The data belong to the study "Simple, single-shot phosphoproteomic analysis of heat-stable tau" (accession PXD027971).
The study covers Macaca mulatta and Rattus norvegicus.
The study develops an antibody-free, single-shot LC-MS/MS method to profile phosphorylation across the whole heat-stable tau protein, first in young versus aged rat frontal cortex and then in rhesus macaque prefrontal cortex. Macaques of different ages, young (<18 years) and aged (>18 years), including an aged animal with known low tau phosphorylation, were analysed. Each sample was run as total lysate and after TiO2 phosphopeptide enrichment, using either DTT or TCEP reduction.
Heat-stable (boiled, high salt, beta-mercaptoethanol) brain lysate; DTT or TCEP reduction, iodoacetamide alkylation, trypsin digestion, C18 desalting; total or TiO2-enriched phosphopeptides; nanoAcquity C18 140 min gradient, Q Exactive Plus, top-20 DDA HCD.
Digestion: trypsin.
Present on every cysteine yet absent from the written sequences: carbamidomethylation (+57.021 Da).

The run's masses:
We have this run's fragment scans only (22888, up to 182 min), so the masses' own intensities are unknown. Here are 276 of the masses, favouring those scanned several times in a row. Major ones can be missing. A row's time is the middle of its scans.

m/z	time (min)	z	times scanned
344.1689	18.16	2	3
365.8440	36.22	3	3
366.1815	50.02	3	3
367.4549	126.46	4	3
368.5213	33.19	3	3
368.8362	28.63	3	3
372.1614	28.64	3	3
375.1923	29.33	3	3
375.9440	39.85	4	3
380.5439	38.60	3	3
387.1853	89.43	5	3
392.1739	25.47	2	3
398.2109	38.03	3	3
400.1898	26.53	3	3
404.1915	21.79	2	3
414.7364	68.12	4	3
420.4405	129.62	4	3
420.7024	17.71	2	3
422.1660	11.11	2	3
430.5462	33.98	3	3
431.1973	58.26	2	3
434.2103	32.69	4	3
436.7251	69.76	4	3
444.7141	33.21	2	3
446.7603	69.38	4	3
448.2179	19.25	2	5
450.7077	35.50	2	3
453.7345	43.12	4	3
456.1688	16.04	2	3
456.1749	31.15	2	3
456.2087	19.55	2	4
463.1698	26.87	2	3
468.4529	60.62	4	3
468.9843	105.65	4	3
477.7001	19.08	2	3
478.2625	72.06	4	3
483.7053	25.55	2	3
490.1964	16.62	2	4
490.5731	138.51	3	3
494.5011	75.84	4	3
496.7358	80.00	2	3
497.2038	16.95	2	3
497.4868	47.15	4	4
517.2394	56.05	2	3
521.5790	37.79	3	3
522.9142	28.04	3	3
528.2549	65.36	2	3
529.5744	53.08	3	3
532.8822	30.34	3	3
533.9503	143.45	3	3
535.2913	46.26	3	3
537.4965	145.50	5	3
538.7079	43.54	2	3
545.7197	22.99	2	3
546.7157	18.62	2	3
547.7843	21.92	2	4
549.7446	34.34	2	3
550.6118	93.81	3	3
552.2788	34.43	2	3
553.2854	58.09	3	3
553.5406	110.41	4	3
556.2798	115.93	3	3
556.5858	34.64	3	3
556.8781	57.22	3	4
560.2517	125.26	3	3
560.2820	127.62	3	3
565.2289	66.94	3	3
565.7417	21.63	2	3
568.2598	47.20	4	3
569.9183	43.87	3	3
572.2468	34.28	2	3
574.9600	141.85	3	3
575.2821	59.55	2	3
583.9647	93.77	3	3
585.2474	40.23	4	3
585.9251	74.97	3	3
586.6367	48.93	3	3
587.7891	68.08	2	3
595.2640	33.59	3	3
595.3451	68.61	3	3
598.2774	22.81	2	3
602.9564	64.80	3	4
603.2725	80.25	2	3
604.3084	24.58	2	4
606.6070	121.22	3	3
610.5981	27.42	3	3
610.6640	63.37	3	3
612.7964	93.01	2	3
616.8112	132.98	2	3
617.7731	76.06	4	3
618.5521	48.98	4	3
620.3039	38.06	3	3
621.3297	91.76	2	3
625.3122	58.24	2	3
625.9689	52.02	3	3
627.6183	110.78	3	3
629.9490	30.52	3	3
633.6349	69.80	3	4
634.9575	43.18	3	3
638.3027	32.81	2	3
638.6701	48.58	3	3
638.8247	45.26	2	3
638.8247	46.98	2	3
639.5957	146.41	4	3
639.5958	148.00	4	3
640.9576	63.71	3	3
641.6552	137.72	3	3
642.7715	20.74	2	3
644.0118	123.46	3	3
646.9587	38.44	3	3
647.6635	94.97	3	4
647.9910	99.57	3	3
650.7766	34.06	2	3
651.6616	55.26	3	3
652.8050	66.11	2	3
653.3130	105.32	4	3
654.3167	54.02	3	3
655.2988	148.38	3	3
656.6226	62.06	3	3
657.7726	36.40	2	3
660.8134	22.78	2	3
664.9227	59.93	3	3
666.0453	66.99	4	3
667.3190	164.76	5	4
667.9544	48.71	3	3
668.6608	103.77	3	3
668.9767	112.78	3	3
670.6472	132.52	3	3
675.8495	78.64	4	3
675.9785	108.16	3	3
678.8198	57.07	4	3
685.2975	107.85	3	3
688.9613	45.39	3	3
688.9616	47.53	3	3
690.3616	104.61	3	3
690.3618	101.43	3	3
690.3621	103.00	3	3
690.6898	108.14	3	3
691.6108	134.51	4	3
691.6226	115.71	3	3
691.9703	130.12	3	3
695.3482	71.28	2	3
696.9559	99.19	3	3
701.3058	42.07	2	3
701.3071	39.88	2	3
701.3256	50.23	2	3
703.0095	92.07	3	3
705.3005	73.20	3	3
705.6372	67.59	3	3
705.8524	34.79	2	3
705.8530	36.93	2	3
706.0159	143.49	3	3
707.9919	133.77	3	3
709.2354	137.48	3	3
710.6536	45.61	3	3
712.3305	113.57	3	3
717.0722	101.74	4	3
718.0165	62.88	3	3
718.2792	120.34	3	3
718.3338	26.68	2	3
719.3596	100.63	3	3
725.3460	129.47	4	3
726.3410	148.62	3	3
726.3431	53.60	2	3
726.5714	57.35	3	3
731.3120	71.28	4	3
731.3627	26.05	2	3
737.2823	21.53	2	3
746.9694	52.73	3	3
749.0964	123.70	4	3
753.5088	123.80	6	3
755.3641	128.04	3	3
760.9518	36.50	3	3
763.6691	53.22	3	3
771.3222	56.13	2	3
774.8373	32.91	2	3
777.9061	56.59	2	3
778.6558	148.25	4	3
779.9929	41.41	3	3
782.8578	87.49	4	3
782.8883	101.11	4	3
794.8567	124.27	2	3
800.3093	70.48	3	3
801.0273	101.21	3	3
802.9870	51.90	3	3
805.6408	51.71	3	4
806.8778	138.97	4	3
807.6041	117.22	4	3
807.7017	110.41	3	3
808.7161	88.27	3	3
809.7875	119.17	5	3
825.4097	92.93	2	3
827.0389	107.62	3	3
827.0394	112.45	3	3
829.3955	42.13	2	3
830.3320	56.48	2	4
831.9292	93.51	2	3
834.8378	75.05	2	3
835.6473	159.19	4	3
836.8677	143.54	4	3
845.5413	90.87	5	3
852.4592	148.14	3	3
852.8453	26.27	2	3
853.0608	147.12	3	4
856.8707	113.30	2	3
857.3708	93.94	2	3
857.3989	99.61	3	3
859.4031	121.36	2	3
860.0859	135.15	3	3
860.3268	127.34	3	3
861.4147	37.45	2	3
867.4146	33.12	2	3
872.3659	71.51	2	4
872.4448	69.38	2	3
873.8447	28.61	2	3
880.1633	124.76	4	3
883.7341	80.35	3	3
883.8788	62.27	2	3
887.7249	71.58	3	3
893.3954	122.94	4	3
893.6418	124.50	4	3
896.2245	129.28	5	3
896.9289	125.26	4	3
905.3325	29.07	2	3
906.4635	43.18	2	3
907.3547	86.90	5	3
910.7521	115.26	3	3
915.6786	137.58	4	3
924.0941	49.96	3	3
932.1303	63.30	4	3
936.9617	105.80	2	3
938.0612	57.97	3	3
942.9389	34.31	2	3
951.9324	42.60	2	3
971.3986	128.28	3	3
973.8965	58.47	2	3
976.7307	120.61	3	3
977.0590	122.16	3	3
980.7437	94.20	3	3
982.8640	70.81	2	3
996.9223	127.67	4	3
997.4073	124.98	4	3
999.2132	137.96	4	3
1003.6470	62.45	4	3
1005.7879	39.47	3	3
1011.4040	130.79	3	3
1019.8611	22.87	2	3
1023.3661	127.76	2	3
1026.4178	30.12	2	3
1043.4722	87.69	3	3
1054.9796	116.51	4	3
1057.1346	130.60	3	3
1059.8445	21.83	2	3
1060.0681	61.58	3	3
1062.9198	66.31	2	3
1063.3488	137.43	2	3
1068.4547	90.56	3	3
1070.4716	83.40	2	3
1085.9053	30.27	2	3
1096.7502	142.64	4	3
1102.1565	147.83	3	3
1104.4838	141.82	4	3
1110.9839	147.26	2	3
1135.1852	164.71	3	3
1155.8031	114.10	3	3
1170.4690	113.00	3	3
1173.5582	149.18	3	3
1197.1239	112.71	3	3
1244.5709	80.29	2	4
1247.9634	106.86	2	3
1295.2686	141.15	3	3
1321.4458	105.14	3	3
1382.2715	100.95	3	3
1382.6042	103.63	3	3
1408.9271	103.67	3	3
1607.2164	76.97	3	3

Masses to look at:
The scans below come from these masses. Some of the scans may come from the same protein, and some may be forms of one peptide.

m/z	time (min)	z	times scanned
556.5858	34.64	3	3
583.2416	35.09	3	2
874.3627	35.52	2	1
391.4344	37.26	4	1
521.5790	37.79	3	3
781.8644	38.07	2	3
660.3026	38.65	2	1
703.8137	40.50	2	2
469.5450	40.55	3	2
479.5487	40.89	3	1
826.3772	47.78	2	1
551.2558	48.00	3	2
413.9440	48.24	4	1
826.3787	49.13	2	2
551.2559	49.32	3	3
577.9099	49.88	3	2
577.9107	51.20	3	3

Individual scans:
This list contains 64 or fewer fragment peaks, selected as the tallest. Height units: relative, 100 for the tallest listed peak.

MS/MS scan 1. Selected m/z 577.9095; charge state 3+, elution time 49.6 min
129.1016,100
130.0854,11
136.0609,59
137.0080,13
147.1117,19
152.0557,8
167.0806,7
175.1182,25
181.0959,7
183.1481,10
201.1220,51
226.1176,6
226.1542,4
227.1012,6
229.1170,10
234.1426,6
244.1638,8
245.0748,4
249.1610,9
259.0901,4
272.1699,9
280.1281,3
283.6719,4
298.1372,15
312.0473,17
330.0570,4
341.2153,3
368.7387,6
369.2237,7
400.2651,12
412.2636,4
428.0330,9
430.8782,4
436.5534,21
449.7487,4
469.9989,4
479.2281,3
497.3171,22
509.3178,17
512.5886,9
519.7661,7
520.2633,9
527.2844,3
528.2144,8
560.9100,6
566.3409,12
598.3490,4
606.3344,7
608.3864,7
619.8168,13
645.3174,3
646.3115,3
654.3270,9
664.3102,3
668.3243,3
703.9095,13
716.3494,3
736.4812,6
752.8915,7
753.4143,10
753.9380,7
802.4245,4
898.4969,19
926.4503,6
Assignment: DIS(ph)PSKDNMS(ph)PPKR
P(correct): 99%
Also possible: -
From: CRACD like (Cracdl, A0A8I6AQQ3, Rattus norvegicus)
Fragment ions: {"y1": 175.1182, "a2": 201.1220, "b2": 229.1170, "y4^2": 249.1610, "y5-H3PO4^2": 283.6719, "b3-H3PO4": 298.1372, "y3": 400.2651, "y4": 497.3171, "y5-H3PO4": 566.3409, "y11-H3PO4^2": 619.8168, "y5": 664.3102, "y8-H3PO4": 926.4503}

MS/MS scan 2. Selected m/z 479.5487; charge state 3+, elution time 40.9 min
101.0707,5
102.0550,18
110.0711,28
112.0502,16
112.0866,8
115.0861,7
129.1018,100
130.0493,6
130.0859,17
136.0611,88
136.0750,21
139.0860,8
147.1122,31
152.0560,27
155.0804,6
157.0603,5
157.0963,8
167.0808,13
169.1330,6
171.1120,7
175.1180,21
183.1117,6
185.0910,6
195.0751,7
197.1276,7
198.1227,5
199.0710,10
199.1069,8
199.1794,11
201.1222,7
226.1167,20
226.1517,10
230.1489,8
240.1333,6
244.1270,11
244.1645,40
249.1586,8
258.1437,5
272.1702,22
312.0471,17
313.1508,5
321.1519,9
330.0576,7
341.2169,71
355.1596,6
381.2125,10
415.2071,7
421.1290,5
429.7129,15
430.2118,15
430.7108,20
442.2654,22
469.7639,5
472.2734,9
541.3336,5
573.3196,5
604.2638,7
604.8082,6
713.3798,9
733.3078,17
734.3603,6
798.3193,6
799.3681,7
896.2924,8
Assignment: DKS(ph)PSEGDVTPPK
P(correct): 85%
Also possible: DKSPS(ph)EGDVTPPK (prob. 15%)
Same sequence; the site is what is uncertain.
From: CRACD like (Cracdl, A0A8I6AQQ3, Rattus norvegicus)
Fragment ions for the first candidate: {"Imm-E": 102.0550, "y1-H2O": 129.1018, "y1-NH3": 130.0859, "y1": 147.1122, "y3^2": 171.1120, "b2-H2O": 226.1167, "b2": 244.1270, "y2": 244.1645, "b3-H3PO4": 313.1508, "y3": 341.2169, "y4": 442.2654, "y5": 541.3336, "y7": 713.3798, "b8-H3PO4": 798.3193, "b8": 896.2924}

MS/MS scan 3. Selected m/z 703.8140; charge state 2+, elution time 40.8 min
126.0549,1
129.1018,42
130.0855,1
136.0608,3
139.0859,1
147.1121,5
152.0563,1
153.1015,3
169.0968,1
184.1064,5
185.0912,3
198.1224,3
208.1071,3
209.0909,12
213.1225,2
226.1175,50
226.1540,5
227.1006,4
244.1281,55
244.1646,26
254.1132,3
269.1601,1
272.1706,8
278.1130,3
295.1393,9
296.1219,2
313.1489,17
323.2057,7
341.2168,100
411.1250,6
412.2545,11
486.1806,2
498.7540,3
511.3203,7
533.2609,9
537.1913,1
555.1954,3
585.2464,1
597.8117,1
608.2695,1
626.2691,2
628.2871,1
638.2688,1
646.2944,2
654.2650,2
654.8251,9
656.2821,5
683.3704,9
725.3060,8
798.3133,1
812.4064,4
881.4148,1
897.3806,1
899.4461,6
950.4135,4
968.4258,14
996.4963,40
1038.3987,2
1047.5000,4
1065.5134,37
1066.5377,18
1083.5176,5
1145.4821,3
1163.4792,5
Assignment: DKS(ph)PSEGDVAPPK
P(correct): 99%
Also possible: -
From: CRACD like (Cracdl, A0A8I6AQQ3, Rattus norvegicus)
Fragment ions: {"y1-H2O": 129.1018, "y1-NH3": 130.0855, "y1": 147.1121, "int AP": 169.0968, "int PS": 185.0912, "b2-H2O": 226.1175, "y2-H2O": 226.1540, "b2-NH3": 227.1006, "b2": 244.1281, "y2": 244.1646, "b3-H3PO4": 313.1489, "y3-H2O": 323.2057, "y3": 341.2168, "b3": 411.1250, "y4": 412.2545, "int PSEGD": 486.1806, "y10^2": 498.7540, "y5": 511.3203, "y11-H3PO4^2": 533.2609, "int PSEGDV": 585.2464, "b6-H3PO4": 626.2691, "y12^2": 646.2944, "prec-H3PO4^2": 654.8251, "y7": 683.3704, "b8-H3PO4": 798.3133, "y8": 812.4064, "b9-H3PO4": 897.3806, "y9": 899.4461, "b10-H3PO4": 968.4258, "y10": 996.4963, "y11-H3PO4": 1065.5134, "y11-H2O": 1145.4821}

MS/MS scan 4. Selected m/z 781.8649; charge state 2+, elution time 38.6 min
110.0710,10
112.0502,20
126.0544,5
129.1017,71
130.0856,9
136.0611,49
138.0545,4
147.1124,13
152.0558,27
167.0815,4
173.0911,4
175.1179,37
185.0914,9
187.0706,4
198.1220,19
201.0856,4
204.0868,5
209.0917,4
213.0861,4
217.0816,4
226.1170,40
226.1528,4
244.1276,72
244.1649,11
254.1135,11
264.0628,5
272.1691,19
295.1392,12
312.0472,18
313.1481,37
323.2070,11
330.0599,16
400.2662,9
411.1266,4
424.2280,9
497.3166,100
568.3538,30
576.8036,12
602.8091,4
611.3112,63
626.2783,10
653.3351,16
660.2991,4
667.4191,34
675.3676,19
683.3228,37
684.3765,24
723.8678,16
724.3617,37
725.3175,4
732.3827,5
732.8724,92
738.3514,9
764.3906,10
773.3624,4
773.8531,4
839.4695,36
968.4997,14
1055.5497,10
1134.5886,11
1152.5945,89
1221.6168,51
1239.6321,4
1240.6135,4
Compared with scan 3, the neutral mass is about 156.10 Da heavier. Recurring here: that scan's b2 and b3. Moved by the same mass: scan 3's y2 to 400.2662 (y3 here), y3 to 497.3166 (y4 here), y4 to 568.3538 (y5 here), y5 to 667.4191 (y6 here), y7 to 839.4695 (y8 here).
Assignment: DKS(ph)PSEGDVAPPKR
P(correct): 99%
Also possible: -
From: CRACD like (Cracdl, A0A8I6AQQ3, Rattus norvegicus)
Fragment ions: {"int PS-H2O": 167.0815, "y1": 175.1179, "int PS": 185.0914, "int EG": 187.0706, "int SE": 217.0816, "b2-H2O": 226.1170, "int PK": 226.1528, "b2": 244.1276, "b3-H3PO4": 313.1481, "int PPK": 323.2070, "y3": 400.2662, "b3": 411.1266, "y4": 497.3166, "y5": 568.3538, "y11^2": 576.8036, "y12-H3PO4^2": 611.3112, "b6-H3PO4": 626.2783, "y12^2": 660.2991, "y6": 667.4191, "y13-H3PO4^2": 675.3676, "prec-H3PO4^2": 732.8724, "y8": 839.4695, "y9": 968.4997, "y10": 1055.5497, "y11-H2O": 1134.5886, "y11": 1152.5945, "y12-H3PO4": 1221.6168}

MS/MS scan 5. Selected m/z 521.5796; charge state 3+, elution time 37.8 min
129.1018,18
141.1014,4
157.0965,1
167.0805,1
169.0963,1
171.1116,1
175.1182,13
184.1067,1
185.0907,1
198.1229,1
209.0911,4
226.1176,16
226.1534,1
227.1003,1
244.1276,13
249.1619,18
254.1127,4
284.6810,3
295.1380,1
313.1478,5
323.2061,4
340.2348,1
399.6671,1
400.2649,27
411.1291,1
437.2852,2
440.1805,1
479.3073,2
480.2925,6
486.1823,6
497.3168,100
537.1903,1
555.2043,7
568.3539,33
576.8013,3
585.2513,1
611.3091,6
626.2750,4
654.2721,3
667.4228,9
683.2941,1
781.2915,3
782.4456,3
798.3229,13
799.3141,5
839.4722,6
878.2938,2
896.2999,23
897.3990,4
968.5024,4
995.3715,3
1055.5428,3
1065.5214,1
Same neutral mass as scan 4, at another charge. Recurring here: scan 4's y3, y4, y5, y6, y8, y9, y10 and y11^2.
Assignment: DKS(ph)PSEGDVAPPKR
P(correct): 95%
Also possible: -
From: CRACD like (Cracdl, A0A8I6AQQ3, Rattus norvegicus)
Fragment ions: {"int AP-CO": 141.1014, "int PS-CO": 157.0965, "int PS-H2O": 167.0805, "int AP": 169.0963, "int VA": 171.1116, "y1": 175.1182, "int PS": 185.0907, "b2-H2O": 226.1176, "int PK": 226.1534, "b2-NH3": 227.1003, "b2": 244.1276, "y4^2": 249.1619, "y5^2": 284.6810, "b3-H3PO4": 313.1478, "int PPK": 323.2061, "b8-H3PO4^2": 399.6671, "y3": 400.2649, "b3": 411.1291, "y4-H2O": 479.3073, "y4-NH3": 480.2925, "int PSEGD": 486.1823, "y4": 497.3168, "y5": 568.3539, "y11^2": 576.8013, "int PSEGDV": 585.2513, "y12-H3PO4^2": 611.3091, "b6-H3PO4": 626.2750, "y6": 667.4228, "b7-H3PO4": 683.2941, "y7": 782.4456, "b8-H3PO4": 798.3229, "y8": 839.4722, "b8-H2O": 878.2938, "b8": 896.2999, "b9-H3PO4": 897.3990, "y9": 968.5024, "b9": 995.3715, "y10": 1055.5428}

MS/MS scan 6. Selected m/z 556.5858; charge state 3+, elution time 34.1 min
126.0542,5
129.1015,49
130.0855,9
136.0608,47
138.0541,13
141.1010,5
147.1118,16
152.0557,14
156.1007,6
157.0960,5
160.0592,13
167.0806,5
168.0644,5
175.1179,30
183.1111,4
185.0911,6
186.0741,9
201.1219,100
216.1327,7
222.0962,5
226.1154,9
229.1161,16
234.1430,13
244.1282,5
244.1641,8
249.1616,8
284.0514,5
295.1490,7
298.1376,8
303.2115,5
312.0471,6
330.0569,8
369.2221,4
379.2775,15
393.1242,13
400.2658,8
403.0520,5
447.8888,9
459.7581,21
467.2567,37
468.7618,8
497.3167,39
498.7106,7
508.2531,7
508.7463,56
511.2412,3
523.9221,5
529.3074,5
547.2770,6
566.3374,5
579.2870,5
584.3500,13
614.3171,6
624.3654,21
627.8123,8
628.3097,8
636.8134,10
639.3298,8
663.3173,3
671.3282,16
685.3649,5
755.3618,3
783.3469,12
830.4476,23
Compared with scan 1, this peptide measures about 63.97 Da lighter. Shared peaks include scan 1's b2, y1, y3, y4 and y4^2.
Assignment: DISPS(ph)KDNM(ox)SPPKR
P(correct): 60%
Also possible: DIS(ph)PSKDNM(ox)SPPKR (prob. 20%); DISPSKDNM(ox)S(ph)PPKR (prob. 15%)
Same sequence; the site is what is uncertain.
From: CRACD like (Cracdl, A0A8I6AQQ3, Rattus norvegicus)
Fragment ions for the first candidate: {"y1": 175.1179, "a2": 201.1219, "b2": 229.1161, "y4^2": 249.1616, "b3-H2O": 298.1376, "y2": 303.2115, "y3": 400.2658, "y4": 497.3167, "prec-H3PO4^3": 523.9221, "y5-H2O": 566.3374, "y10-H3PO4^2": 579.2870, "y5": 584.3500, "y11-H3PO4^2": 627.8123, "y11-H3PO4^2 13C": 628.3097, "y12-H3PO4^2": 671.3282}

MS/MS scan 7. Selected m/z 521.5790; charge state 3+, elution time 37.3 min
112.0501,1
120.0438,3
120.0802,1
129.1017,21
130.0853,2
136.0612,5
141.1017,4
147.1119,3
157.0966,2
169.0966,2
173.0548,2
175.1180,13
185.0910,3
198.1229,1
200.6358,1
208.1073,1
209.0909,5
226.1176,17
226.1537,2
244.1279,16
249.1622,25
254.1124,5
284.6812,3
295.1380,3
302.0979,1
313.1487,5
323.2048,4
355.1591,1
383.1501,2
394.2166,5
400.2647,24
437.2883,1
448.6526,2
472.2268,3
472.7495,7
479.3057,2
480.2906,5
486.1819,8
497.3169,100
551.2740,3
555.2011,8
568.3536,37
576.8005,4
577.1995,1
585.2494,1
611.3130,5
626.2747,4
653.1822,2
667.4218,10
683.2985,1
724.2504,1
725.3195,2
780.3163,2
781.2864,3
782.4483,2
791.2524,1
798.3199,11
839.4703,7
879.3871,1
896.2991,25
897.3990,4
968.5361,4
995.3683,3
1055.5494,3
The same neutral mass as scan 4, in a different charge state. Shared peaks include that scan's y1, y3, y4, y5, y6, y8, y10 and y11^2.
Assignment: DKS(ph)PSEGDVAPPKR
P(correct): 95%
Also possible: -
From: CRACD like (Cracdl, A0A8I6AQQ3, Rattus norvegicus)
Fragment ions: {"int AP-CO": 141.1017, "int PS-CO": 157.0966, "int AP": 169.0966, "int GD": 173.0548, "y1": 175.1180, "int PS": 185.0910, "y3^2": 200.6358, "b2-H2O": 226.1176, "int PK": 226.1537, "b2": 244.1279, "y4^2": 249.1622, "y5^2": 284.6812, "int EGD": 302.0979, "b3-H3PO4": 313.1487, "int PPK": 323.2048, "y3": 400.2647, "b8^2": 448.6526, "y4-H2O": 479.3057, "y4-NH3": 480.2906, "int PSEGD": 486.1819, "y4": 497.3169, "y5": 568.3536, "y11^2": 576.8005, "b5-H2O": 577.1995, "int PSEGDV": 585.2494, "y12-H3PO4^2": 611.3130, "b6-H3PO4": 626.2747, "y6": 667.4218, "b7-H3PO4": 683.2985, "b6": 724.2504, "y7": 782.4483, "b8-H3PO4": 798.3199, "y8": 839.4703, "b8": 896.2991, "b9-H3PO4": 897.3990, "b9": 995.3683, "y10": 1055.5494}

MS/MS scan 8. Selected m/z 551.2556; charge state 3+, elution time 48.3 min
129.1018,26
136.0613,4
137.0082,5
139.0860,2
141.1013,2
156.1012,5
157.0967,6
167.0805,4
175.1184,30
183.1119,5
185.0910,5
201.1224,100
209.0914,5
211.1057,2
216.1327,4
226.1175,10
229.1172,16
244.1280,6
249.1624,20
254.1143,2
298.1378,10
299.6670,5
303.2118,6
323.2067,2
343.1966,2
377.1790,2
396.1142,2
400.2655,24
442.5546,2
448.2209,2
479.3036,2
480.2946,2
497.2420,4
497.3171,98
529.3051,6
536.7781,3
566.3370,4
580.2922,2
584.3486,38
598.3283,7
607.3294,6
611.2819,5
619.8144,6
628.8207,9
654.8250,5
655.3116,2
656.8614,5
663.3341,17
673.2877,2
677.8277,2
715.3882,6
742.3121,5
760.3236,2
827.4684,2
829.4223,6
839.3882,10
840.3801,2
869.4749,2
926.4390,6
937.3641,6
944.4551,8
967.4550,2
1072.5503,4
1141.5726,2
Against scan 1, this peptide measures about 79.96 Da lighter. The peaks in common include scan 1's b2, y1, y3, y4 and y4^2. Shifted by that mass: scan 1's y5 to 584.3486.
Assignment: DIS(ph)PSKDNMSPPKR
P(correct): 99%
Also possible: -
From: CRACD like (Cracdl, A0A8I6AQQ3, Rattus norvegicus)
Fragment ions: {"int PS-CO": 157.0967, "int PS-H2O": 167.0805, "y1": 175.1184, "int PS": 185.0910, "a2": 201.1224, "b2-H2O": 211.1057, "int SK": 216.1327, "b2": 229.1172, "int KD": 244.1280, "y4^2": 249.1624, "b3-H3PO4": 298.1378, "y2": 303.2118, "int PPK": 323.2067, "b3": 396.1142, "y3": 400.2655, "y4-H2O": 479.3036, "y4-NH3": 480.2946, "y4": 497.3171, "y9^2": 536.7781, "y5-H2O": 566.3370, "y10^2": 580.2922, "y5": 584.3486, "y11-H2O^2": 619.8144, "y11^2": 628.8207, "y12-H3PO4^2": 663.3341, "y6": 715.3882, "y7": 829.4223, "b8-H3PO4": 839.3882, "y8-H2O": 926.4390, "b8": 937.3641, "y8": 944.4551, "y9": 1072.5503, "y10-H2O": 1141.5726}

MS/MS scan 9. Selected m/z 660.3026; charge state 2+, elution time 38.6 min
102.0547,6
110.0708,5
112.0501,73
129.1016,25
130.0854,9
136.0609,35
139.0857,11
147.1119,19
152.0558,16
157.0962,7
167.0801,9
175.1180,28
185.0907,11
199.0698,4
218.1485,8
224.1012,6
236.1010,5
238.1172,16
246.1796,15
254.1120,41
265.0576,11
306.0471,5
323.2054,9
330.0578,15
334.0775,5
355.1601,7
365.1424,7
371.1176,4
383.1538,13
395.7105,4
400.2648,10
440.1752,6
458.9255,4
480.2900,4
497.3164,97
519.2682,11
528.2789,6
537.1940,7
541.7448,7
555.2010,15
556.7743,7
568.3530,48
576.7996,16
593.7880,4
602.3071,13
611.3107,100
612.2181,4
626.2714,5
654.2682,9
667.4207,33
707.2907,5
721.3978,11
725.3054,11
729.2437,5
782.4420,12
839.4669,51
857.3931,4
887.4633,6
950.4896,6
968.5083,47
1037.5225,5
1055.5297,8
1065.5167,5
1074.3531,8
Against scan 7, the neutral mass is about 243.12 Da lighter. The peaks in common include that scan's y1, y3, y4, y5, y6, y7, y8 and y11^2.
Assignment: S(ph)PSEGDVAPPKR
P(correct): 90%
Also possible: SPS(ph)EGDVAPPKR (prob. 5%)
Same sequence; the site is what is uncertain.
From: CRACD like (Cracdl, A0A8I6AQQ3, Rattus norvegicus)
Fragment ions for the first candidate: {"Imm-E": 102.0547, "int PS-CO": 157.0962, "b2-H3PO4": 167.0801, "y1": 175.1180, "int PS": 185.0907, "b3-H3PO4": 254.1120, "b2": 265.0576, "int PPK": 323.2054, "b3-H2O": 334.0775, "b4-H3PO4": 383.1538, "y3": 400.2648, "b5-H3PO4": 440.1752, "y4-NH3": 480.2900, "y4": 497.3164, "y10-H2O^2": 519.2682, "y10^2": 528.2789, "b6-H3PO4": 555.2010, "y5": 568.3530, "y11^2": 576.7996, "prec-H3PO4^2": 611.3107, "b7-H3PO4": 654.2682, "y6": 667.4207, "b8-H3PO4": 725.3054, "y7": 782.4420, "y8": 839.4669, "y9-H2O": 950.4896, "y9": 968.5083, "y10-H2O": 1037.5225}

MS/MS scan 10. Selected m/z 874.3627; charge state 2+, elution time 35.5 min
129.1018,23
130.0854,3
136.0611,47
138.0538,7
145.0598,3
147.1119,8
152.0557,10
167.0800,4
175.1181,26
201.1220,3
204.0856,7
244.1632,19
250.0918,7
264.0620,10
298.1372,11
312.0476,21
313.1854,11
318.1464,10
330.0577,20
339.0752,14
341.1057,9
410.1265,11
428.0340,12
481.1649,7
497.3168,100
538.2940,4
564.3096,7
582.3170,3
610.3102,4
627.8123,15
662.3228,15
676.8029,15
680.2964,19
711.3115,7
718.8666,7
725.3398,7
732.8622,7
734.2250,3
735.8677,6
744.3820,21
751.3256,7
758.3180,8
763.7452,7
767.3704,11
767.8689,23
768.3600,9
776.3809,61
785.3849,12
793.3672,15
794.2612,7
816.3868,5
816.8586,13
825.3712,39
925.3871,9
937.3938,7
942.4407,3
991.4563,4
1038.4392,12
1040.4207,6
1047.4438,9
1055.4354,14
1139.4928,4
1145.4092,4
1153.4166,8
Relative to scan 8, this peptide measures about 95.97 Da heavier. The peaks in common include that scan's y1 and y4. Shifted by that mass, divided by the ion's charge: scan 8's y7 to 925.3871, y8 to 1040.4207, y11^2 to 676.8029.
Assignment: DIS(ph)PSKDNM(ox)S(ph)PPKR
P(correct): 99%
Also possible: -
From: CRACD like (Cracdl, A0A8I6AQQ3, Rattus norvegicus)
Fragment ions: {"y1": 175.1181, "a2": 201.1220, "b3-H3PO4": 298.1372, "int PSK": 313.1854, "y4": 497.3168, "b6-H3PO4": 610.3102, "y11-H3PO4^2": 627.8123, "y11^2": 676.8029, "y12-H3PO4^2": 711.3115, "b7-H3PO4": 725.3398, "prec-H3PO4^2": 825.3712, "y7": 925.3871, "y8-H3PO4": 942.4407, "y8": 1040.4207, "b10-H3PO4": 1153.4166}

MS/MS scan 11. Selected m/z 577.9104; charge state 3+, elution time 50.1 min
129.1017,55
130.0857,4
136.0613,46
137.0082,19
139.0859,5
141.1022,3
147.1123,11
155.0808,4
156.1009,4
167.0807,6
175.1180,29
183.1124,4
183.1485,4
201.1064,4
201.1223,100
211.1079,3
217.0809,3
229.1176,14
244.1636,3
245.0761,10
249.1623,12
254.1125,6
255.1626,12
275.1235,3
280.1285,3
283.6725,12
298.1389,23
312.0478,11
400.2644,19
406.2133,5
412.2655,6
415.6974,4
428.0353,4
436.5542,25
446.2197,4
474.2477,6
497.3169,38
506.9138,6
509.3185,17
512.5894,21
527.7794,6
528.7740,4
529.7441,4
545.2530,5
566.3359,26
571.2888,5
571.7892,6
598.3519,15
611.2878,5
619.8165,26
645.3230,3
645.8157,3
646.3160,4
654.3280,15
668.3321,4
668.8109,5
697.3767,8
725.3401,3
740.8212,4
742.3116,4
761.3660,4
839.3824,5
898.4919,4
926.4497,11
The same precursor as scan 1. Shared peaks include scan 1's b2, y1, y3, y4 and y4^2.
Assignment: DIS(ph)PSKDNMS(ph)PPKR
P(correct): 99%
Also possible: -
From: CRACD like (Cracdl, A0A8I6AQQ3, Rattus norvegicus)
Fragment ions: {"y1": 175.1180, "a2": 201.1223, "b2-H2O": 211.1079, "b2": 229.1176, "y4^2": 249.1623, "y5-H3PO4^2": 283.6725, "b3-H3PO4": 298.1389, "y3": 400.2644, "y7-H3PO4^2": 406.2133, "y4": 497.3169, "y9-H3PO4^2": 527.7794, "prec-H3PO4^3": 545.2530, "y5-H3PO4": 566.3359, "y10-H3PO4^2": 571.2888, "y10-H3PO4^2 13C": 571.7892, "y11-H3PO4^2": 619.8165, "y11^2": 668.8109, "y6-H3PO4": 697.3767, "b7-H3PO4": 725.3401, "b8-H3PO4": 839.3824, "y8-H3PO4": 926.4497}

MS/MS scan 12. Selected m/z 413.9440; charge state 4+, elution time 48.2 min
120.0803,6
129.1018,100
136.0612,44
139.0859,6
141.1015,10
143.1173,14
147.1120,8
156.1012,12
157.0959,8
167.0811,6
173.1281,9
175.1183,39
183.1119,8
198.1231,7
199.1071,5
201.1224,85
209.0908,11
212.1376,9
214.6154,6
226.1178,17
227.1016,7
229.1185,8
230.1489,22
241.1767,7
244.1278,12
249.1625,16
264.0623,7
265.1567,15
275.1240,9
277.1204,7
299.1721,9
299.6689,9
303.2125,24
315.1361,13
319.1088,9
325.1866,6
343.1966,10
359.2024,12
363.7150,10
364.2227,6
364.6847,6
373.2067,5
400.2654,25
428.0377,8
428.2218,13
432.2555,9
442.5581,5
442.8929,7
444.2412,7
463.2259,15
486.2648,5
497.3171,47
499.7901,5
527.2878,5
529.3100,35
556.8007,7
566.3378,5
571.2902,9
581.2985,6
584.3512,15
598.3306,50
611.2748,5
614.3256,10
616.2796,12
Assignment: DISPS(ph)KDNMSPPKR selected as M+1
P(correct): 50%
Also possible: DIS(ph)PSKDNMSPPKR selected as M+1 (prob. 35%); DISPSKDNMS(ph)PPKR selected as M+1 (prob. 10%)
Same sequence; the site is what is uncertain.
From: CRACD like (Cracdl, A0A8I6AQQ3, Rattus norvegicus)
Fragment ions for the first candidate: {"y1": 175.1183, "a2": 201.1224, "b2": 229.1185, "y4^2": 249.1625, "y2": 303.2125, "y3": 400.2654, "y4": 497.3171, "y5-H2O": 566.3378, "y10-H3PO4^2": 571.2902, "y5": 584.3512, "y10-H2O^2": 611.2748}

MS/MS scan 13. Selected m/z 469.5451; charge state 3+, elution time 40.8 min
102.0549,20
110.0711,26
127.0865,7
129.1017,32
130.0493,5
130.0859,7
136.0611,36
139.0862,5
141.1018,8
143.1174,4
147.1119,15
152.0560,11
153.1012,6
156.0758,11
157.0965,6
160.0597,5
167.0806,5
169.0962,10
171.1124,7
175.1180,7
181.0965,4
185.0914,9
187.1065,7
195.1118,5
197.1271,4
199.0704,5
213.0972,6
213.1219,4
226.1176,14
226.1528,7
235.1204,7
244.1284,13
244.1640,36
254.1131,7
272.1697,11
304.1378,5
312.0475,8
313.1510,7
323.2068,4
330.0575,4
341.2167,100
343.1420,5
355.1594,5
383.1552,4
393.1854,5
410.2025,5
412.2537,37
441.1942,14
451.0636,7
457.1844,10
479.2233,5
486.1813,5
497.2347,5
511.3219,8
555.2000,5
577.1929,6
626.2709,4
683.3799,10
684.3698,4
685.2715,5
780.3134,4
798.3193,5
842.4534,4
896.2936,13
Same neutral mass as scan 3, in a different charge state and at about the same time. Shared peaks include that scan's b2, y1, y2, y3, y4 and y5.
Assignment: DKS(ph)PSEGDVAPPK
P(correct): 95%
Also possible: DKSPS(ph)EGDVAPPK (prob. 5%)
Same sequence; the site is what is uncertain.
From: CRACD like (Cracdl, A0A8I6AQQ3, Rattus norvegicus)
Fragment ions for the first candidate: {"Imm-E": 102.0549, "y1-H2O": 129.1017, "y1-NH3": 130.0859, "int AP-CO": 141.1018, "y1": 147.1119, "int PS-CO": 157.0965, "int PS-H2O": 167.0806, "int AP": 169.0962, "y3^2": 171.1124, "int PS": 185.0914, "int PP": 195.1118, "b2-H2O": 226.1176, "y2-H2O": 226.1528, "b2": 244.1284, "y2": 244.1640, "b3-H3PO4": 313.1510, "y3-H2O": 323.2068, "y3": 341.2167, "b4-H3PO4": 410.2025, "y4": 412.2537, "int PSEGD": 486.1813, "b5-H3PO4": 497.2347, "y5": 511.3219, "b5-H2O": 577.1929, "b6-H3PO4": 626.2709, "b8-H3PO4": 798.3193, "b8": 896.2936}

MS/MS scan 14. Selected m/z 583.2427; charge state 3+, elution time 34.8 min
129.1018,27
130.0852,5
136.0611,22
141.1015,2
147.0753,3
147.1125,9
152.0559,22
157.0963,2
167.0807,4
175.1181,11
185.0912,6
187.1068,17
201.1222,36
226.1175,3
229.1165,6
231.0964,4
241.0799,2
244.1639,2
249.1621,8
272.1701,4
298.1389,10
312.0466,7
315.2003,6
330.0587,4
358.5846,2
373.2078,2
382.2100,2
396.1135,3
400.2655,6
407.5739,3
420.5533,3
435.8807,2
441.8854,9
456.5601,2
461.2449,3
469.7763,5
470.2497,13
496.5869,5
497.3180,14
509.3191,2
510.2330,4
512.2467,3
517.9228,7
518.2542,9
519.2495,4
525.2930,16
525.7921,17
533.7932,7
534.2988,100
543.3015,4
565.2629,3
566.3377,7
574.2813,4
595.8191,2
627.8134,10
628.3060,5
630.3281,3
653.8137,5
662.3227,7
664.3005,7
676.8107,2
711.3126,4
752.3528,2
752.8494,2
Same neutral mass as scan 10, at another charge. Shared peaks include that scan's y1, y4 and y11^2.
Assignment: DIS(ph)PSKDNM(ox)S(ph)PPKR
P(correct): 85%
Also possible: none of these (prob. 15%)
From: CRACD like (Cracdl, A0A8I6AQQ3, Rattus norvegicus)
Fragment ions: {"y1": 175.1181, "a2": 201.1222, "b2": 229.1165, "y4^2": 249.1621, "b3-H3PO4": 298.1389, "b3": 396.1135, "y3": 400.2655, "y4": 497.3180, "y5-H3PO4": 566.3377, "y11-H3PO4^2": 627.8134, "y11^2": 676.8107, "y12-H3PO4^2": 711.3126}

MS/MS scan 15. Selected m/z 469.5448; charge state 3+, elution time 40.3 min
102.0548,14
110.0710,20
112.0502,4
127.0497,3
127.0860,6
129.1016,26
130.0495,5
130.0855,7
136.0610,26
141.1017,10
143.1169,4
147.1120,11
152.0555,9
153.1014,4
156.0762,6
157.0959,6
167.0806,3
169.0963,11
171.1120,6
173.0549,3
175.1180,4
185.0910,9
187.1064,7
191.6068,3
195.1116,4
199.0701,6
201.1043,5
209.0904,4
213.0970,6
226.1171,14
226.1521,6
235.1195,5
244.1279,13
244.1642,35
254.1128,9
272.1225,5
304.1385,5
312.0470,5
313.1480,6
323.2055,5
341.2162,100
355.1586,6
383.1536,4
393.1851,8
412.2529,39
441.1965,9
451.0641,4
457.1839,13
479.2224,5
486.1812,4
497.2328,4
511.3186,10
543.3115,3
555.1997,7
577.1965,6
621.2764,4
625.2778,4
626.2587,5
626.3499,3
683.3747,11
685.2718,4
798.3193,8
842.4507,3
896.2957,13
The same neutral mass as scan 3, in a different charge state and at about the same time. The peaks in common include scan 3's b2, y1, y2, y3, y4, y5 and y7.
Assignment: DKS(ph)PSEGDVAPPK
P(correct): 90%
Also possible: DKSPS(ph)EGDVAPPK (prob. 5%)
Same sequence; the site is what is uncertain.
From: CRACD like (Cracdl, A0A8I6AQQ3, Rattus norvegicus)
Fragment ions for the first candidate: {"Imm-E": 102.0548, "y1-H2O": 129.1016, "y1-NH3": 130.0855, "int AP-CO": 141.1017, "y1": 147.1120, "int PS-CO": 157.0959, "int PS-H2O": 167.0806, "int AP": 169.0963, "y3^2": 171.1120, "int GD": 173.0549, "int PS": 185.0910, "int PP": 195.1116, "b2-H2O": 226.1171, "y2-H2O": 226.1521, "b2": 244.1279, "y2": 244.1642, "int GDV": 272.1225, "b3-H3PO4": 313.1480, "y3-H2O": 323.2055, "y3": 341.2162, "y4": 412.2529, "int PSEGD": 486.1812, "b5-H3PO4": 497.2328, "y5": 511.3186, "b5-H2O": 577.1965, "y6": 626.3499, "y7": 683.3747, "b8-H3PO4": 798.3193, "b8": 896.2957}

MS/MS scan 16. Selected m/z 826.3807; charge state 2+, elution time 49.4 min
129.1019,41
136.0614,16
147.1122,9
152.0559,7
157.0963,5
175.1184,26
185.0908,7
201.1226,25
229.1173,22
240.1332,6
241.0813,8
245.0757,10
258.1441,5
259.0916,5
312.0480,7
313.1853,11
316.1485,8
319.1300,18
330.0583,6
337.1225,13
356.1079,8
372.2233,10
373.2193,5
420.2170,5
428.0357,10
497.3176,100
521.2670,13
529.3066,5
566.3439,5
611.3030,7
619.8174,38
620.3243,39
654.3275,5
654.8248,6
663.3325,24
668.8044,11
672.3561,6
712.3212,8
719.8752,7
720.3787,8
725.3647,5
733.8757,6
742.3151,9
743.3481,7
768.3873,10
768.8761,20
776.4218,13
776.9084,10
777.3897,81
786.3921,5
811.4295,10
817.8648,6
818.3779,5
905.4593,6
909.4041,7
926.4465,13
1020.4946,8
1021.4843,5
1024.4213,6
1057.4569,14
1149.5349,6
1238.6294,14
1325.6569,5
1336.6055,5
The same neutral mass as scan 8, at another charge. A modification may sit on another residue here, which would move the fragments between the two sites. The peaks in common include scan 8's b2, y1 and y4.
Assignment: DISPSKDNMS(ph)PPKR
P(correct): 99%
Also possible: -
From: CRACD like (Cracdl, A0A8I6AQQ3, Rattus norvegicus)
Fragment ions: {"int SP-CO": 157.0963, "y1": 175.1184, "int SP": 185.0908, "a2": 201.1226, "b2": 229.1173, "int PSK": 313.1853, "b3": 316.1485, "y4": 497.3176, "y5-H3PO4": 566.3439, "b6-NH3": 611.3030, "y11-H3PO4^2": 619.8174, "y11-H3PO4^2 13C": 620.3243, "y12-H3PO4^2": 663.3325, "y11^2": 668.8044, "y12^2": 712.3212, "y13-H3PO4^2": 719.8752, "y13-H3PO4^2 13C": 720.3787, "b7": 743.3481, "prec-H3PO4^2": 777.3897, "y7-H3PO4": 811.4295, "prec-NH3^2": 817.8648, "y7": 909.4041, "y8-H3PO4": 926.4465, "y8": 1024.4213, "b10-H3PO4": 1057.4569, "y11-H3PO4": 1238.6294, "y12-H3PO4": 1325.6569, "y11": 1336.6055}

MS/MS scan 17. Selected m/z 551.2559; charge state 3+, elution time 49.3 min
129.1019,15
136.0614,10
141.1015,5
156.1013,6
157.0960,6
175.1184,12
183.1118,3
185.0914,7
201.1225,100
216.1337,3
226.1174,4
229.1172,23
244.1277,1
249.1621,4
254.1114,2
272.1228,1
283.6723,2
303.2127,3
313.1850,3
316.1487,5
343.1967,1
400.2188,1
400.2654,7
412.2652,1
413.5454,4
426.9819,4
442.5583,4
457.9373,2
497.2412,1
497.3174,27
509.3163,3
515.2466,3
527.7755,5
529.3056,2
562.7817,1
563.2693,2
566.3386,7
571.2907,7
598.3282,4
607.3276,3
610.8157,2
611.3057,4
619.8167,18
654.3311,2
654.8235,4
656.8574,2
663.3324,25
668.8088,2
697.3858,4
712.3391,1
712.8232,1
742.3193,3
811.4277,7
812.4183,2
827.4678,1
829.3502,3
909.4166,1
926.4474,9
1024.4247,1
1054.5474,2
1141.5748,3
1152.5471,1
The same precursor as scan 8. A modification may sit on another residue here, which would move the fragments between the two sites. The peaks in common include scan 8's b2, y1, y2, y3, y4 and y4^2.
Assignment: DISPSKDNMS(ph)PPKR
P(correct): 99%
Also possible: -
From: CRACD like (Cracdl, A0A8I6AQQ3, Rattus norvegicus)
Fragment ions: {"int SP-CO": 157.0960, "y1": 175.1184, "int SP": 185.0914, "a2": 201.1225, "int SK": 216.1337, "b2": 229.1172, "int KD": 244.1277, "y4^2": 249.1621, "int SPS-H2O": 254.1114, "int SPS": 272.1228, "y5-H3PO4^2": 283.6723, "y2": 303.2127, "int PSK": 313.1850, "b3": 316.1487, "int SPSK": 400.2188, "y3": 400.2654, "y4": 497.3174, "y9-H3PO4^2": 527.7755, "y5-H3PO4": 566.3386, "y10-H3PO4^2": 571.2907, "b6-NH3": 611.3057, "y11-H3PO4^2": 619.8167, "y12-H3PO4^2": 663.3324, "y11^2": 668.8088, "y6-H3PO4": 697.3858, "y7-H3PO4": 811.4277, "y8-H3PO4": 926.4474, "y8": 1024.4247, "y9-H3PO4": 1054.5474, "y10-H3PO4": 1141.5748}

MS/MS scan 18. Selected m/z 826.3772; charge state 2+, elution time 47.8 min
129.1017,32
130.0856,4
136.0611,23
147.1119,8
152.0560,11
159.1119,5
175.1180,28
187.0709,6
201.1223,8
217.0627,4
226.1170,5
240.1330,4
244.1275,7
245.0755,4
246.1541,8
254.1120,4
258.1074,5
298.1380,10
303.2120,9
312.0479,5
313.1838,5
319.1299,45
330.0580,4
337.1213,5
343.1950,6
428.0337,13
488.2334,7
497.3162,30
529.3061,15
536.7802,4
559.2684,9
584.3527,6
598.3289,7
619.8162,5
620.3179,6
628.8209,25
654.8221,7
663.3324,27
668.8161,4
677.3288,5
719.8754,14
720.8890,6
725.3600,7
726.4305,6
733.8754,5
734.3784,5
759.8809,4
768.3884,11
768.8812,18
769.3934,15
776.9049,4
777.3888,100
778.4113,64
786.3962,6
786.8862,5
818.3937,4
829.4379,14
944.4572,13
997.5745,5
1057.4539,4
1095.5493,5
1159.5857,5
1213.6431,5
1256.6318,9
The same neutral mass as scan 8, in a different charge state and at about the same time. Shared peaks include that scan's y1, y2, y4, y5, y7, y8, y9^2 and y11^2.
Assignment: DIS(ph)PSKDNMSPPKR
P(correct): 99%
Also possible: -
From: CRACD like (Cracdl, A0A8I6AQQ3, Rattus norvegicus)
Fragment ions: {"y1": 175.1180, "a2": 201.1223, "int KD": 244.1275, "b3-H3PO4": 298.1380, "y2": 303.2120, "int PSK": 313.1838, "y4": 497.3162, "y9^2": 536.7802, "y5": 584.3527, "y11-H2O^2": 619.8162, "y11-H2O^2 13C": 620.3179, "y11^2": 628.8209, "y12-H3PO4^2": 663.3324, "y13-H3PO4^2": 719.8754, "prec-H3PO4^2": 777.3888, "y7": 829.4379, "y8": 944.4572, "b10-H3PO4": 1057.4539, "y10": 1159.5857, "y11": 1256.6318}

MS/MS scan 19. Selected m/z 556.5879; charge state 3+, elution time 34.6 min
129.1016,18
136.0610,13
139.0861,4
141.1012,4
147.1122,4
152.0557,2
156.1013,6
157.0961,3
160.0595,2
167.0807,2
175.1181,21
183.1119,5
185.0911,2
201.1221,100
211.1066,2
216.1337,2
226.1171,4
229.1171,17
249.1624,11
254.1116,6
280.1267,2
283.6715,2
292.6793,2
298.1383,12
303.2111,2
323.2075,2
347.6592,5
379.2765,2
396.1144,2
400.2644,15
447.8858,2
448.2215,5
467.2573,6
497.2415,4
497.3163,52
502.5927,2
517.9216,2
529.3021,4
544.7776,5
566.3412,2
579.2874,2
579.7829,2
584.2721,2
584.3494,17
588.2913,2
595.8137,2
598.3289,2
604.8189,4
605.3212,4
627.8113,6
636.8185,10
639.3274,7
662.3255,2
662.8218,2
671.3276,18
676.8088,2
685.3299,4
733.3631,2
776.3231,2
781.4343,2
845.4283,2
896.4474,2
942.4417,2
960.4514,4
Compared with scan 14, this peptide measures about 79.96 Da lighter. The peaks in common include scan 14's b2, b3, y1, y3, y4 and y4^2. Shifted by that mass, divided by the ion's charge: that scan's y11^2 to 636.8185.
Assignment: DIS(ph)PSKDNM(ox)SPPKR
P(correct): 98%
Also possible: -
From: CRACD like (Cracdl, A0A8I6AQQ3, Rattus norvegicus)
Fragment ions: {"int PS-CO": 157.0961, "int PS-H2O": 167.0807, "y1": 175.1181, "int PS": 185.0911, "a2": 201.1221, "b2-H2O": 211.1066, "int SK": 216.1337, "b2": 229.1171, "y4^2": 249.1624, "y5-H2O^2": 283.6715, "y5^2": 292.6793, "b3-H3PO4": 298.1383, "y2": 303.2111, "int PPK": 323.2075, "b3": 396.1144, "y3": 400.2644, "y4": 497.3163, "y9^2": 544.7776, "y5-H2O": 566.3412, "y10-H2O^2": 579.2874, "y10-NH3^2": 579.7829, "y5": 584.3494, "y10^2": 588.2913, "y11-CH4SO^2": 604.8189, "y11-CH4SO^2 13C": 605.3212, "y11-H2O^2": 627.8113, "y11^2": 636.8185, "y12-H3PO4^2": 671.3276, "y7": 845.4283, "y8-H2O": 942.4417, "y8": 960.4514}

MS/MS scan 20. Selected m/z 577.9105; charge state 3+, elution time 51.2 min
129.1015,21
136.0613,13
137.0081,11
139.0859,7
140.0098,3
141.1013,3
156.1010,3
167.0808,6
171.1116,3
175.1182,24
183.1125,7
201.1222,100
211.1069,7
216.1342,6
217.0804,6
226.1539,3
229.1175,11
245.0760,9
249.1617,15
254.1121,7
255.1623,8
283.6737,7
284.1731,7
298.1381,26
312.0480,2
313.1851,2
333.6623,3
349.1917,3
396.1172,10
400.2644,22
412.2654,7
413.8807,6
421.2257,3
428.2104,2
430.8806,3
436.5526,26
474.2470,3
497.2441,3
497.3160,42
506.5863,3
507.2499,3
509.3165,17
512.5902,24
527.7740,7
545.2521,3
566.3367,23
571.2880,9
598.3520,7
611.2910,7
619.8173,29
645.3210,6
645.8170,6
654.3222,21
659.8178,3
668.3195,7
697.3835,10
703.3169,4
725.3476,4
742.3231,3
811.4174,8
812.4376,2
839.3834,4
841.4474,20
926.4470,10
The same precursor as scan 11. The peaks in common include that scan's b2, y1, y3, y4 and y4^2.
Assignment: DIS(ph)PSKDNMS(ph)PPKR
P(correct): 99%
Also possible: -
From: CRACD like (Cracdl, A0A8I6AQQ3, Rattus norvegicus)
Fragment ions: {"y1": 175.1182, "a2": 201.1222, "b2-H2O": 211.1069, "int SK": 216.1342, "int PK": 226.1539, "b2": 229.1175, "y4^2": 249.1617, "y5-H3PO4^2": 283.6737, "b3-H3PO4": 298.1381, "int PSK": 313.1851, "y6-H3PO4^2": 349.1917, "b3": 396.1172, "y3": 400.2644, "int PSKD": 428.2104, "y4": 497.3160, "y9-H3PO4^2": 527.7740, "prec-H3PO4^3": 545.2521, "y5-H3PO4": 566.3367, "y10-H3PO4^2": 571.2880, "y11-H3PO4^2": 619.8173, "y6-H3PO4": 697.3835, "y12-H3PO4^2": 703.3169, "b7-H3PO4": 725.3476, "y7-H3PO4": 811.4174, "b8-H3PO4": 839.3834, "y8-H3PO4": 926.4470}

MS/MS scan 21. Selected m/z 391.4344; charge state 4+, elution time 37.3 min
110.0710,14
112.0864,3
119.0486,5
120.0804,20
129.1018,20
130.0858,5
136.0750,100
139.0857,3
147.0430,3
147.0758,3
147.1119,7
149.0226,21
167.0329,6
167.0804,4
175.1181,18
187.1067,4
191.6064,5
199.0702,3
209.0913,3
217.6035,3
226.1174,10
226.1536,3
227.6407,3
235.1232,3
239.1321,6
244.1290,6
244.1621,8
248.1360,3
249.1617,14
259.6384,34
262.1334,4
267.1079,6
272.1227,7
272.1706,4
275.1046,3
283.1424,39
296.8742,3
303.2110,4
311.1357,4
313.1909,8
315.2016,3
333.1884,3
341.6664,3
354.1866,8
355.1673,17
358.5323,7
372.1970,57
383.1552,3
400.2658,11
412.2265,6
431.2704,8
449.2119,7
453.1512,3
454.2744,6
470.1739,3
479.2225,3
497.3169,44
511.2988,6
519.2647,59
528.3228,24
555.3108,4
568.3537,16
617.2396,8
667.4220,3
Same neutral mass as scan 7, at another charge and at about the same time. A modification may sit on another residue here, which would move the fragments between the two sites. The peaks in common include scan 7's b2, y1, y3, y4, y4^2, y5 and y6.
Assignment: DKSPS(ph)EGDVAPPKR
P(correct): 65%
Also possible: DKS(ph)PSEGDVAPPKR (prob. 35%)
Same sequence; the site is what is uncertain.
From: CRACD like (Cracdl, A0A8I6AQQ3, Rattus norvegicus)
Fragment ions for the first candidate: {"Imm-R-NH3": 112.0864, "y1": 175.1181, "b2-H2O": 226.1174, "b2": 244.1290, "y4^2": 249.1617, "int GDV": 272.1227, "y2": 303.2110, "y3": 400.2658, "y4": 497.3169, "y10-H3PO4^2": 519.2647, "y5": 568.3537, "y6": 667.4220}

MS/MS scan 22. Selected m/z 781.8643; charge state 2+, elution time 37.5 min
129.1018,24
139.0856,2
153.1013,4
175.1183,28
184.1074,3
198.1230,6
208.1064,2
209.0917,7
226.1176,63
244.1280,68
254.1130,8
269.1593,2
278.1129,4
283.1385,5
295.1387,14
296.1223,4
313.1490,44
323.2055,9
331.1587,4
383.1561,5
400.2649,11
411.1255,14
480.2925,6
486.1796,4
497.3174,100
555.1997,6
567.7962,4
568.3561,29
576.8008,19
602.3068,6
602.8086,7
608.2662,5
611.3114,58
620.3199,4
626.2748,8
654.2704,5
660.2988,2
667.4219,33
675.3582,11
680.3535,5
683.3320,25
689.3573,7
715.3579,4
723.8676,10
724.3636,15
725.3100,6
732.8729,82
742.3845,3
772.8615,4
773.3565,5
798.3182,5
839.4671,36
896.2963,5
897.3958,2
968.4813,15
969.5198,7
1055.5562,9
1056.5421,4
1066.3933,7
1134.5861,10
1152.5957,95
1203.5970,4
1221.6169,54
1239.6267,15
The same neutral mass as scan 7, at another charge and at about the same time. Shared peaks include scan 7's b8, y1, y3, y4, y5, y6, y8 and y11^2.
Assignment: DKS(ph)PSEGDVAPPKR
P(correct): 99%
Also possible: -
From: CRACD like (Cracdl, A0A8I6AQQ3, Rattus norvegicus)
Fragment ions: {"y1": 175.1183, "b2-H2O": 226.1176, "b2": 244.1280, "b3-H3PO4": 313.1490, "int PPK": 323.2055, "y3": 400.2649, "b3": 411.1255, "y4-NH3": 480.2925, "int PSEGD": 486.1796, "y4": 497.3174, "y11-H2O^2": 567.7962, "y5": 568.3561, "y11^2": 576.8008, "y12-H3PO4^2": 611.3114, "b6-H3PO4": 626.2748, "y12^2": 660.2988, "y6": 667.4219, "y13-H3PO4^2": 675.3582, "prec-H3PO4^2": 732.8729, "prec-H2O^2": 772.8615, "prec-H2O^2 13C": 773.3565, "b8-H3PO4": 798.3182, "y8": 839.4671, "b8": 896.2963, "b9-H3PO4": 897.3958, "y11-H2O": 1134.5861, "y11": 1152.5957, "y12-H3PO4": 1221.6169}

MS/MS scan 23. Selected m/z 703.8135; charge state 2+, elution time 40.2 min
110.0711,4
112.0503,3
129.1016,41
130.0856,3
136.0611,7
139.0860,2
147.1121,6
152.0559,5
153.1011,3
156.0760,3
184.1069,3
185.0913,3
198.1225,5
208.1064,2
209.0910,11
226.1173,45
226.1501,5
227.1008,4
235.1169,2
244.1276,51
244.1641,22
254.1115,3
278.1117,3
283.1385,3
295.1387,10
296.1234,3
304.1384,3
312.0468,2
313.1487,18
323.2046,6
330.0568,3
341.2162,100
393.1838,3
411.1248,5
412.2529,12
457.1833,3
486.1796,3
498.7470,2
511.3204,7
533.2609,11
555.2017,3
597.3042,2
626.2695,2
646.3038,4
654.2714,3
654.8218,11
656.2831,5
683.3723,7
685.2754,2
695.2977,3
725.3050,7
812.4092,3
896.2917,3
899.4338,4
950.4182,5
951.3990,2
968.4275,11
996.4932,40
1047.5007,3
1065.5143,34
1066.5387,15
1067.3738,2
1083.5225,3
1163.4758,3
Same neutral mass as scan 15, at another charge and at about the same time. The peaks in common include that scan's b2, b8, y1, y2, y3, y4, y5 and y7.
Assignment: DKS(ph)PSEGDVAPPK
P(correct): 99%
Also possible: -
From: CRACD like (Cracdl, A0A8I6AQQ3, Rattus norvegicus)
Fragment ions: {"y1-H2O": 129.1016, "y1-NH3": 130.0856, "y1": 147.1121, "int PS": 185.0913, "b2-H2O": 226.1173, "b2-NH3": 227.1008, "b2": 244.1276, "y2": 244.1641, "b3-H3PO4": 313.1487, "y3-H2O": 323.2046, "y3": 341.2162, "b3": 411.1248, "y4": 412.2529, "int PSEGD": 486.1796, "y10^2": 498.7470, "y5": 511.3204, "y11-H3PO4^2": 533.2609, "y12-H3PO4^2": 597.3042, "b6-H3PO4": 626.2695, "prec-H3PO4^2": 654.8218, "y7": 683.3723, "prec-NH3^2": 695.2977, "y8": 812.4092, "b8": 896.2917, "y9": 899.4338, "b10-H3PO4": 968.4275, "y10": 996.4932, "y11-H3PO4": 1065.5143}

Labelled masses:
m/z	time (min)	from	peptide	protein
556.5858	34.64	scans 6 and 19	DIS(ph)PSKDNM(ox)SPPKR	Cracdl
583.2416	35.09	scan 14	DIS(ph)PSKDNM(ox)S(ph)PPKR	Cracdl
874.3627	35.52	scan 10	DIS(ph)PSKDNM(ox)S(ph)PPKR	Cracdl
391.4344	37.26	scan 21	DKSPS(ph)EGDVAPPKR (site uncertain)	Cracdl
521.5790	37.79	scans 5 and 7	DKS(ph)PSEGDVAPPKR	Cracdl
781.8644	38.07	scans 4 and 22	DKS(ph)PSEGDVAPPKR	Cracdl
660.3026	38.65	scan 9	S(ph)PSEGDVAPPKR (site uncertain)	Cracdl
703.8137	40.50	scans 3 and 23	DKS(ph)PSEGDVAPPK	Cracdl
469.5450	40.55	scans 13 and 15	DKS(ph)PSEGDVAPPK (site uncertain)	Cracdl
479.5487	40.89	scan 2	DKS(ph)PSEGDVTPPK (site uncertain)	Cracdl
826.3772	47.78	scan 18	DIS(ph)PSKDNMSPPKR	Cracdl
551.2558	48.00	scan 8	DIS(ph)PSKDNMSPPKR	Cracdl
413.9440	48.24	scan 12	DISPS(ph)KDNMSPPKR selected as M+1 (site uncertain)	Cracdl
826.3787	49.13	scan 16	DISPSKDNMS(ph)PPKR	Cracdl
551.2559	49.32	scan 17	DISPSKDNMS(ph)PPKR	Cracdl
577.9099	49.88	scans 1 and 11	DIS(ph)PSKDNMS(ph)PPKR	Cracdl
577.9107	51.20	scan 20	DIS(ph)PSKDNMS(ph)PPKR	Cracdl

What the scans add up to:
- Scans 1, 2, 3, 4, 5, 6, 7, 8, 9, 10, 11, 12, 13, 14, 15, 16, 17, 18, 19, 20, 21, 22 and 23: 5 peptides of CRACD like (Cracdl, A0A8I6AQQ3, Rattus norvegicus). These scans cover residues 490-503, 511-524 and 574-586 of its 1160 residues.